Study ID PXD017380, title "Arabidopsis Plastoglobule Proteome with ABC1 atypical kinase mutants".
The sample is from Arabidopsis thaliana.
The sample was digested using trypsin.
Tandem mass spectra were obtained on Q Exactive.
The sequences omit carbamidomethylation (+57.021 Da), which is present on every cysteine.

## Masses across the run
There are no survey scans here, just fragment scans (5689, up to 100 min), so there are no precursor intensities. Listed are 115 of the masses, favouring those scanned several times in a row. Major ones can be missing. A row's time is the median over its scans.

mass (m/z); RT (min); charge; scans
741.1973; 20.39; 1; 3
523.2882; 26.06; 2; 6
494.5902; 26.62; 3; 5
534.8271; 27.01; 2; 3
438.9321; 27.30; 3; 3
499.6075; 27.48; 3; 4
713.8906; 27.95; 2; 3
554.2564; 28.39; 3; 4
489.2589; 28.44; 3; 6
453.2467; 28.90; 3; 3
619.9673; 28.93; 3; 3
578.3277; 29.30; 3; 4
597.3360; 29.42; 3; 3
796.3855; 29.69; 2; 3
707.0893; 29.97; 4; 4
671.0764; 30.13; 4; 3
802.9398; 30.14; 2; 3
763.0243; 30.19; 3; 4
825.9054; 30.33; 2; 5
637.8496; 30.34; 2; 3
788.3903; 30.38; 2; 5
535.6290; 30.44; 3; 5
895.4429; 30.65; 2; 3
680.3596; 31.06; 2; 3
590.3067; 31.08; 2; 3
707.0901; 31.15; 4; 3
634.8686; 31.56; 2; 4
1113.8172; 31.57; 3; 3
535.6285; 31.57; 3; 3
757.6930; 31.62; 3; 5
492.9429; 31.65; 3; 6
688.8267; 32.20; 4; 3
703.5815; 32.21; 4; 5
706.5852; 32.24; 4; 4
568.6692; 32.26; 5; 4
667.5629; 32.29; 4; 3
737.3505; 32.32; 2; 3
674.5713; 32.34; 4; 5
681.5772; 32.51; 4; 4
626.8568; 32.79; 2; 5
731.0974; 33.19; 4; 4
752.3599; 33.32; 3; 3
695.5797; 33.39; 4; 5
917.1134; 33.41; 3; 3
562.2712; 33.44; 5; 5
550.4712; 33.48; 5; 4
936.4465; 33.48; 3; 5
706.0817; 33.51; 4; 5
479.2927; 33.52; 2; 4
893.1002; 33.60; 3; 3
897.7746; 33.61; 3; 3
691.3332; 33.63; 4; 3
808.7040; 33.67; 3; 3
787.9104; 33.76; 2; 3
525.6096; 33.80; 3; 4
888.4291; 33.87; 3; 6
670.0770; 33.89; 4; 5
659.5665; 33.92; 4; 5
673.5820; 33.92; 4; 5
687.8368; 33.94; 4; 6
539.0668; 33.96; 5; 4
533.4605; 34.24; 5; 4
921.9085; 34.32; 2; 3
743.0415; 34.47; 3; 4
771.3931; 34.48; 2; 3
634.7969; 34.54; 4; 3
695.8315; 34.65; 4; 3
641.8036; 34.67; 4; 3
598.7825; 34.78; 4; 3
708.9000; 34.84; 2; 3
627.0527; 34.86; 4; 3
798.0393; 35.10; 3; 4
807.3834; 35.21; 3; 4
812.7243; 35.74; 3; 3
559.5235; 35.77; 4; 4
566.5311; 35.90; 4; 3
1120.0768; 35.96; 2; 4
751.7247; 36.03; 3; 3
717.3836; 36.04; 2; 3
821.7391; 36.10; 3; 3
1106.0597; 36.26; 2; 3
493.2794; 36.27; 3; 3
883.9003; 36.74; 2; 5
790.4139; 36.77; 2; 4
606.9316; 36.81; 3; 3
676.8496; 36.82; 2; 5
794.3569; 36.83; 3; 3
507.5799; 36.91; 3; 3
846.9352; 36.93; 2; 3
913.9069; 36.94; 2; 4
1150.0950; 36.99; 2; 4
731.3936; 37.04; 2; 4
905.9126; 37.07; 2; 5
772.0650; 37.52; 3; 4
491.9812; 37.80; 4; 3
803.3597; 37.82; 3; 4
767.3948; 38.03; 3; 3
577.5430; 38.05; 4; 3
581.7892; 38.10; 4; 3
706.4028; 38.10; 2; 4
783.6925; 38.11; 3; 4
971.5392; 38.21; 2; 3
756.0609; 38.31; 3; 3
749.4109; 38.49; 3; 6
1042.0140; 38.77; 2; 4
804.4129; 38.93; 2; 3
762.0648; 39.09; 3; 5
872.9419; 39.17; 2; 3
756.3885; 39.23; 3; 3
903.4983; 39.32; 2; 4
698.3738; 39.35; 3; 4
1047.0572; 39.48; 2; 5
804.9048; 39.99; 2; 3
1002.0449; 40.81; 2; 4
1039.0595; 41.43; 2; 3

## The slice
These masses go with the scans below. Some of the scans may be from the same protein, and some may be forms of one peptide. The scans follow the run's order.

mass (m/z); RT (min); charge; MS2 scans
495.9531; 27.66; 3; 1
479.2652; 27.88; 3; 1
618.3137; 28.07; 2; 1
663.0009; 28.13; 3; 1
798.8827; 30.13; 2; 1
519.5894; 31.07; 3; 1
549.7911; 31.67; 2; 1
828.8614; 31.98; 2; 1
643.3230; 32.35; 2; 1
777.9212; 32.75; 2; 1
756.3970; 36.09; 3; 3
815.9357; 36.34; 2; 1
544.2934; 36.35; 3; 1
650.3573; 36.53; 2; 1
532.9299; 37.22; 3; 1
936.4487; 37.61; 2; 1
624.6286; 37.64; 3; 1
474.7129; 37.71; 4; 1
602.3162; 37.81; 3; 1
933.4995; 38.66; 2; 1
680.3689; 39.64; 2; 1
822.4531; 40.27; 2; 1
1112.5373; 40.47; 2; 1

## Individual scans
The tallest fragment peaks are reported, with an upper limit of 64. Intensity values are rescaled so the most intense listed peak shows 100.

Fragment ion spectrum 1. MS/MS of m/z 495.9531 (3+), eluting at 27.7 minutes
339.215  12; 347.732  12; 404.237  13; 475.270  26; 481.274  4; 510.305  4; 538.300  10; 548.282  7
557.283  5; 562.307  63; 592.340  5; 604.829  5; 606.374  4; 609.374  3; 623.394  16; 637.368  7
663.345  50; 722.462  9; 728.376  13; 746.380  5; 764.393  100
Marked peaks: y4 475.27; y5 +S 562.31; y6 +T 663.35; y7 +T 764.39; b6 623.39; b7 +V 722.46; y7-H2O 746.38; y11-H2O²⁺ 557.28; b6-NH3 606.37
Proposed sequence: LKLPNGVTTSAQTR, probable
Source protein: Ferredoxin--nitrite reductase, chloroplastic (NIR1, Q39161)

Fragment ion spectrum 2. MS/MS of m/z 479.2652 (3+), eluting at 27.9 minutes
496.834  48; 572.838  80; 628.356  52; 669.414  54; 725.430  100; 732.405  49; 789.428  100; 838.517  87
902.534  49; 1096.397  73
Marked peaks: y6 732.41; y7 +G 789.43; y11²⁺ 572.84; y7-CH4SO 725.43; y8-CH4SO 838.52; y12-NH3²⁺ 628.36
Proposed sequence: YQGGKIGPVM(+15.99)ITR, probable
Source protein: Myrosinase 2 (TGG2, Q9C5C2)

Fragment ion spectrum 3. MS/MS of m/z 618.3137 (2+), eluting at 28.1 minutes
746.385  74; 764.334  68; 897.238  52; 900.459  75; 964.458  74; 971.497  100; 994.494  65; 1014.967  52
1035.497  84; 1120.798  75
Marked peaks: y6 746.39; y9 +AAM(+15.99) 1035.50; b9 964.46; y8-CH4SO 900.46; y9-CH4SO 971.50
Proposed sequence: TVAAM(+15.99)DM(+15.99)LVPR, probable
Source protein: Asparagine--tRNA ligase, chloroplastic/mitochondrial (SYNO, O48593)

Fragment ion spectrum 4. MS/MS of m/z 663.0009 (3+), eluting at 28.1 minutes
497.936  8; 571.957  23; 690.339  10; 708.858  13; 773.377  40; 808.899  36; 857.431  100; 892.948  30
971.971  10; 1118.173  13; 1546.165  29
Marked peaks: y13²⁺ 708.86; y14²⁺ +E 773.38; y15²⁺ +A 808.90; y16²⁺ +P 857.43; y16³⁺ 571.96; y17²⁺ +A 892.95
Proposed sequence: TTAPAESTASVDADRLEPR, probable
Source protein: Ferredoxin--nitrite reductase, chloroplastic (NIR1, Q39161)

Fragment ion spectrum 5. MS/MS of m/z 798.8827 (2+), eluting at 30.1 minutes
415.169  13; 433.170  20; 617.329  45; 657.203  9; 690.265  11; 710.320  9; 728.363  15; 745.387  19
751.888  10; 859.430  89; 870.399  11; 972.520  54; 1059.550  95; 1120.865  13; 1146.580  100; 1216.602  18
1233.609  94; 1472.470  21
Marked peaks: y6 617.33; y7 +Q 745.39; y8 +N 859.43; y9 +L 972.52; y10 +S 1059.55; y11 +S 1146.58; y12 +S 1233.61; y7-NH3 728.36; b4-H2O 433.17
Proposed sequence: ESFSSSLNQGENAVK, confident
Source protein: hypothetical protein (AT9943_LOCUS14067, A0A7G2ESL0)

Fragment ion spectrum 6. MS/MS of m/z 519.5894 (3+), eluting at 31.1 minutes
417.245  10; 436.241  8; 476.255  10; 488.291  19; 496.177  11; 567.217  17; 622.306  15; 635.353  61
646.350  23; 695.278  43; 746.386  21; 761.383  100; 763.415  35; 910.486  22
Marked peaks: y3 +LER 417.25; y4 +A 488.29; y5 +F 635.35; y6 +Q 763.42; b4 496.18; b5 +A 567.22; b6 +Q 695.28; y6-NH3 746.39
Proposed sequence: DNHEAQVQFALER, confident
Source protein: Probable methyltransferase PMT14 (At4g18030, Q94EJ6) (or a close relative)

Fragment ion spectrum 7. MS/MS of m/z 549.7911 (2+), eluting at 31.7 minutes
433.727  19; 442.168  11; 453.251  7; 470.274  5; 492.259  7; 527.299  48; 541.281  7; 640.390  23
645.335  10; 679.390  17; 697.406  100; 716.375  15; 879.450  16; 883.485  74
Marked peaks: y4 470.27; y5 +G 527.30; y6 +I 640.39; y7 +G 697.41; y8 +W 883.49; y4-NH3 453.25; y8-NH3²⁺ 433.73; prec-NH3²⁺ 541.28
Proposed sequence: TNWGIGH(+15.99)GIK, likely
Source protein: Photosystem I P700 chlorophyll a apoprotein A1 (psaA, P56766), if the peptide is right

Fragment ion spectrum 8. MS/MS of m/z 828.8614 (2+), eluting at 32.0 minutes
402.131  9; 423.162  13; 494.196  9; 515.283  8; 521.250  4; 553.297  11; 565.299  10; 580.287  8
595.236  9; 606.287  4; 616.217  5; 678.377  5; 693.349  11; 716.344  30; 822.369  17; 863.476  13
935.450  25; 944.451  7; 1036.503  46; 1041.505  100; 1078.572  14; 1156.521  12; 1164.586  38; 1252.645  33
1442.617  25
Marked peaks: y5 716.34; y7 +DI 944.45; y8 +P 1041.51; y8²⁺ 521.25; y9 +D 1156.52; y12 +GDN 1442.62; b6 616.22
Proposed sequence: DVGDNDPDIYYTNR, probable
Source protein: Beta-amylase 5 (BAM5, P25853)

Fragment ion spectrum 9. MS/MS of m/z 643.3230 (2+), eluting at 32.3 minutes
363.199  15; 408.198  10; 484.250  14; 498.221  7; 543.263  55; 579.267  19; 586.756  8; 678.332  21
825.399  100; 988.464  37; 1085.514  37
Marked peaks: y5 579.27; y6 +V 678.33; y7 +F 825.40; y8 +Y 988.46; y9 +P 1085.51; y9²⁺ 543.26
Proposed sequence: ISPYFVTDSEK, confident
Source protein: Chaperonin 60 subunit beta 1, chloroplastic (CPN60B1, P21240) (or a close relative)

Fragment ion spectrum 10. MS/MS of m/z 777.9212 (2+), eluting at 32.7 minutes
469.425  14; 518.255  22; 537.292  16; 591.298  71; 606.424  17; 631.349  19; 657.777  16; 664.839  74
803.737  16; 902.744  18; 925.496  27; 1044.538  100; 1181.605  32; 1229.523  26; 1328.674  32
Marked peaks: y5 518.26; y6 +L 631.35; y10 1044.54; y11 +H 1181.61; y11²⁺ 591.30; y12 +F 1328.67; y12²⁺ 664.84
Proposed sequence: LIFHGDQILGEANK, probable
Source protein: Beta-amylase 5 (BAM5, P25853)

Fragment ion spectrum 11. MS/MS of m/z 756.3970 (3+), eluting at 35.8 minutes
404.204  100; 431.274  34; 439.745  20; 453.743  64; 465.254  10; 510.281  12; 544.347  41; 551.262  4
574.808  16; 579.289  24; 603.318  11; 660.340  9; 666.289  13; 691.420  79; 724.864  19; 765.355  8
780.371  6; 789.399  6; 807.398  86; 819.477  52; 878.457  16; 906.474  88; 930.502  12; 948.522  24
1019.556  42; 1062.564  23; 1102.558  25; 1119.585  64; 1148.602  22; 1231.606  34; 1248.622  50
Marked peaks: -
Proposed sequence: unknown

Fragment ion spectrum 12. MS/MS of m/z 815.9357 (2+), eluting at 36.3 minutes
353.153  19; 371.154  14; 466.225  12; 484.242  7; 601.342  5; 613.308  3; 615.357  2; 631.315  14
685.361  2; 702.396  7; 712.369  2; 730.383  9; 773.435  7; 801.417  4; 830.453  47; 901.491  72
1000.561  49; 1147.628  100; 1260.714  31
Marked peaks: y6 601.34; y7 +T 702.40; y8 +A 773.44; y9 +G 830.45; y10 +A 901.49; y11 +V 1000.56; y12 +F 1147.63; y13 +I 1260.71; b4 371.15; b5 +I 484.24; b6 +F 631.32; b7 +V 730.38; b8 +A 801.42; y7-NH3 685.36; b4-H2O 353.15; b5-H2O 466.23; b6-H2O 613.31; b7-H2O 712.37; PGTIFV internal 615.36
Proposed sequence: DPGTIFVAGATGQAGIR, confident
Source protein: Protein PLASTID TRANSCRIPTIONALLY ACTIVE 16, chloroplastic (PTAC16, Q9STF2)

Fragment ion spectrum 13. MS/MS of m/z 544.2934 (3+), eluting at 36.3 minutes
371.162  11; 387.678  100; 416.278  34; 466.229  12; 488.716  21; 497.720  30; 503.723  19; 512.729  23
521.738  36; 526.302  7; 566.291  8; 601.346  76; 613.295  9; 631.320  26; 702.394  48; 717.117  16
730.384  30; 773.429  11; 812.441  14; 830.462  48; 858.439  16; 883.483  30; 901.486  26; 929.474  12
Same neutral mass as scan 12, at another charge and at about the same time. Shared peaks include that scan's b4, b6, b7, y6, y7, y8, y9 and y10.
Marked peaks: y6 601.35; y7 +T 702.39; y8 +A 773.43; y9 +G 830.46; y10 +A 901.49; b4 371.16; b6 +IF 631.32; b7 +V 730.38; b9 +AG 858.44; b10 +A 929.47; y9-H2O 812.44; y10-H2O 883.48; b5-H2O 466.23; b6-H2O 613.30
Proposed sequence: DPGTIFVAGATGQAGIR, probable
Source protein: Protein PLASTID TRANSCRIPTIONALLY ACTIVE 16, chloroplastic (PTAC16, Q9STF2)

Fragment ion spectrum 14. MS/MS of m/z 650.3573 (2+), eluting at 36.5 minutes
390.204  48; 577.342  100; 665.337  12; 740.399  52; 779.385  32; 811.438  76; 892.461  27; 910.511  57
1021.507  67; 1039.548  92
Marked peaks: y5 577.34; y6 +Y 740.40; y7 +A 811.44; y8 +V 910.51; y9 +E 1039.55; b3 +FLE 390.20
Proposed sequence: FLEVAYPYVAK, confident
Source protein: Protein ACTIVITY OF BC1 COMPLEX KINASE 1, chloroplastic (ABC1K1, Q8RWG1)

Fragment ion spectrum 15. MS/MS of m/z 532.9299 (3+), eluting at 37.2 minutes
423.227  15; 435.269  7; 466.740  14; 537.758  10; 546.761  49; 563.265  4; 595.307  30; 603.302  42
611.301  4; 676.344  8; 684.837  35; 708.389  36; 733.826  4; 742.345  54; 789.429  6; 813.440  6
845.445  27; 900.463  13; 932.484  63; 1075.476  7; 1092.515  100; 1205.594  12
Marked peaks: y3 +FLR 435.27; y4 +C 595.31; y5 +L 708.39; y6 +H 845.45; y6²⁺ 423.23; y7 +S 932.48; y7²⁺ 466.74; y8 +C 1092.52; y8²⁺ 546.76; y9 +L 1205.59; y9²⁺ 603.30; y10²⁺ +Y 684.84; y11²⁺ +D 742.35; y8-NH3 1075.48; y8-H2O²⁺ 537.76; y11-NH3²⁺ 733.83
Proposed sequence: IDYLCSHLCFLR, confident
Source protein: Myrosinase 2 (TGG2, Q9C5C2)

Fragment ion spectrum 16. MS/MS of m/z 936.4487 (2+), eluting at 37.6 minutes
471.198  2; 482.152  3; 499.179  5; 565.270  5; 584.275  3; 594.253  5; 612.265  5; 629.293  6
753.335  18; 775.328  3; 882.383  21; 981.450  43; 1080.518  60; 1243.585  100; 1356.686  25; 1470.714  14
Marked peaks: y4 565.27; y6 +GM 753.34; y7 +E 882.38; y8 +V 981.45; y9 +V 1080.52; y10 +Y 1243.59; y12 +NL 1470.71; b6 629.29; b5-NH3 499.18; b6-NH3 612.27; b7-NH3 775.33
Proposed sequence: SAENNLYVVEGMQFDR, probable
Source protein: Chaperonin 60 subunit beta 1, chloroplastic (CPN60B1, P21240) (or a close relative)

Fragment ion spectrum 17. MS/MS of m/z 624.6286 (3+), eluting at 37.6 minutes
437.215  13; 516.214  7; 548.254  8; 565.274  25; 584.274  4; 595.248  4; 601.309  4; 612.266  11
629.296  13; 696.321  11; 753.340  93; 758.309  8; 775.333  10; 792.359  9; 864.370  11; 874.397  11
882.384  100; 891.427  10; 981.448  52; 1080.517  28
The same neutral mass as scan 16, at another charge and at about the same time. The peaks in common include scan 16's b6, y4, y6, y7, y8 and y9.
Marked peaks: y3 +FDR 437.22; y4 +Q 565.27; y5 +M 696.32; y6 +G 753.34; y7 +E 882.38; y8 +V 981.45; y9 +V 1080.52; b5 516.21; b6 +L 629.30; b7 +Y 792.36; b8 +V 891.43; y4-NH3 548.25; y7-H2O 864.37; b6-NH3 612.27; b7-NH3 775.33; b8-NH3 874.40
Proposed sequence: SAENNLYVVEGMQFDR, confident
Source protein: Chaperonin 60 subunit beta 1, chloroplastic (CPN60B1, P21240) (or a close relative)

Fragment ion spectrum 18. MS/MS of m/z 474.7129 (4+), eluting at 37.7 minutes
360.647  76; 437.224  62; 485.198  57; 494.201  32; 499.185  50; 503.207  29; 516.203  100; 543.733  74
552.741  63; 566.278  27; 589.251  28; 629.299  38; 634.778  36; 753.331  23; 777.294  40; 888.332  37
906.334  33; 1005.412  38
Marked peaks: y6 777.29; y7 +E 906.33; y8 +V 1005.41; y8²⁺ 503.21; y9²⁺ +V 552.74; b5 516.20; b6 +L 629.30; y7-H2O 888.33; y8-H2O²⁺ 494.20; y9-H2O²⁺ 543.73; b5-NH3 499.19
Proposed sequence: SAENNLYVVEGMQFDR, carrying an aluminium ion in place of three protons (+23.958 Da) at an undetermined site, possible
Source protein: Chaperonin 60 subunit beta 1, chloroplastic (CPN60B1, P21240) (or a close relative), if the peptide is right

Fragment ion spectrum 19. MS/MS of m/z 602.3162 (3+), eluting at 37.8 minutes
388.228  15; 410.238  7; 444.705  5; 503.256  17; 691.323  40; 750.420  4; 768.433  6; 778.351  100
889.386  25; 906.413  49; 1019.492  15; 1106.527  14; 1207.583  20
Marked peaks: y3 +NVR 388.23; y4 +D 503.26; y6 +GM 691.32; y7 +S 778.35; y8 +Q 906.41; y9 +L 1019.49; y10 +S 1106.53; y11 +T 1207.58; y8-NH3 889.39; y8-H2O²⁺ 444.71; b5-H2O 410.24; b9-H2O 768.43
Proposed sequence: GLASVGLTSLQSGMDNVR, probable
Source protein: Ferredoxin--nitrite reductase, chloroplastic (NIR1, Q39161)

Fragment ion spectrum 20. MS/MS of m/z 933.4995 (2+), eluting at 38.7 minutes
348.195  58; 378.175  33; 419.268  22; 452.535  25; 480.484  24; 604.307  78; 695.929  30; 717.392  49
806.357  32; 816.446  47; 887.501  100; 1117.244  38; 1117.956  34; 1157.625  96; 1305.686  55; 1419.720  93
Marked peaks: y5 604.31; y6 +L 717.39; y7 +V 816.45; y8 +A 887.50; y11 +GNV 1157.63; y13 +DF 1419.72; b3 +IAY 348.20
Proposed sequence: IAYVDFGNVAVLSQQNK, probable
Source protein: Protein ACTIVITY OF BC1 COMPLEX KINASE 1, chloroplastic (ABC1K1, Q8RWG1)

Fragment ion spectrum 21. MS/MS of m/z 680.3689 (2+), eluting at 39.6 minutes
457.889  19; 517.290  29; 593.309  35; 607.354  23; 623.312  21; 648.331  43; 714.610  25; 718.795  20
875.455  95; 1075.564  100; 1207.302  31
Marked peaks: y4 517.29; y5 +M 648.33; y7 +NI 875.46; y9 +SL 1075.56; y10-H2O²⁺ 593.31
Proposed sequence: VGQSLNIMGWVR, probable
Source protein: Asparagine--tRNA ligase, chloroplastic/mitochondrial (SYNO, O48593)

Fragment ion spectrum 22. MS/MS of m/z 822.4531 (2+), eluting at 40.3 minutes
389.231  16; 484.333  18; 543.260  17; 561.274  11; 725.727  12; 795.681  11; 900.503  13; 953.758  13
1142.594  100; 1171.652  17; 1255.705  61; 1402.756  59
Marked peaks: y4 484.33; y7 +WTE 900.50; y10 +GGQ 1142.59; y12 +FI 1402.76
Proposed sequence: QLFIGGQWTEPVLR, probable
Source protein: Aminoaldehyde dehydrogenase ALDH10A9, peroxisomal (ALDH10A9, Q9STS1)

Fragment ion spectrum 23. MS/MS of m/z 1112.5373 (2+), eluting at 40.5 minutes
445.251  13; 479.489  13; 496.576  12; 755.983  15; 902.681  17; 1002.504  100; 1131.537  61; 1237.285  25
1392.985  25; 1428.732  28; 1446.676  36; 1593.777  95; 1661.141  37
Marked peaks: y10 1002.50; y11 +E 1131.54; y14 +ESV 1446.68; y15 +F 1593.78
Proposed sequence: DAPSFLFESVEPGSQSSNIGR, possible
Source protein: Anthranilate synthase alpha subunit 2, chloroplastic (ASA2, P32069), if the peptide is right

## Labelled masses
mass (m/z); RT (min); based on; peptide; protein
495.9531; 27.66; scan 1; LKLPNGVTTSAQTR; NIR1
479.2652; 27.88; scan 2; YQGGKIGPVM(+15.99)ITR; TGG2
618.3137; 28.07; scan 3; TVAAM(+15.99)DM(+15.99)LVPR; SYNO
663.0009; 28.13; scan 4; TTAPAESTASVDADRLEPR; NIR1
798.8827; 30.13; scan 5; ESFSSSLNQGENAVK; hypothetical protein (A0A7G2ESL0)
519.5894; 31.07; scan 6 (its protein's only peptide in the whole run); DNHEAQVQFALER; At4g18030 (or a close relative) (rests on one peptide)
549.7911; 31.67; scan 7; TNWGIGH(+15.99)GIK (uncertain); psaA, if the peptide is right
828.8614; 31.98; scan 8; DVGDNDPDIYYTNR; BAM5
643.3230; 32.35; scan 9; ISPYFVTDSEK; CPN60B1 (or a close relative)
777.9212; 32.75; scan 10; LIFHGDQILGEANK; BAM5
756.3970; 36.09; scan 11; unlabelled; -
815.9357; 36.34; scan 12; DPGTIFVAGATGQAGIR; PTAC16
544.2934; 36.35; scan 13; DPGTIFVAGATGQAGIR; PTAC16
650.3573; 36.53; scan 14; FLEVAYPYVAK; ABC1K1
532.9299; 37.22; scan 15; IDYLCSHLCFLR; TGG2
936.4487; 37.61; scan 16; SAENNLYVVEGMQFDR; CPN60B1 (or a close relative)
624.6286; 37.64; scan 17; SAENNLYVVEGMQFDR; CPN60B1 (or a close relative)
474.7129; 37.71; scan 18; SAENNLYVVEGMQFDR with an aluminium ion in place of three protons (+23.958 Da) (unlocalised) (only a guess); CPN60B1 (or a close relative), if the peptide is right
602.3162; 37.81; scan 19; GLASVGLTSLQSGMDNVR; NIR1
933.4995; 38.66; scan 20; IAYVDFGNVAVLSQQNK; ABC1K1
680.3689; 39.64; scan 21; VGQSLNIMGWVR; SYNO
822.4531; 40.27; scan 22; QLFIGGQWTEPVLR; ALDH10A9
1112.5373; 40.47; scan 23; DAPSFLFESVEPGSQSSNIGR (uncertain); ASA2, if the peptide is right

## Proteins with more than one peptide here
- Scans 1, 4 and 19: 3 peptides of Ferredoxin--nitrite reductase, chloroplastic (NIR1, Q39161). These scans cover residues 31-49, 133-146 and 185-202 of its 586 residues.
- Scans 2 and 15: 2 peptides of Myrosinase 2 (TGG2, Q9C5C2). These scans cover residues 277-289 and 452-463 of its 547 residues.
- Scans 3 and 21: 2 peptides of Asparagine--tRNA ligase, chloroplastic/mitochondrial (SYNO, O48593). These scans cover residues 108-119 and 477-487 of its 567 residues.
- Scans 8 and 10: 2 peptides of Beta-amylase 5 (BAM5, P25853). These scans cover residues 116-129 and 273-286 of its 498 residues.
- Scans 9, 16 and 17: 2 peptides of Chaperonin 60 subunit beta 1, chloroplastic (CPN60B1, P21240). These scans cover residues 236-251 and 254-264 of its 600 residues. Each could also come from a close relative. Scan 18 may belong here too.
- Scans 14 and 20: 2 peptides of Protein ACTIVITY OF BC1 COMPLEX KINASE 1, chloroplastic (ABC1K1, Q8RWG1). These scans cover residues 414-430 and 533-543 of its 682 residues.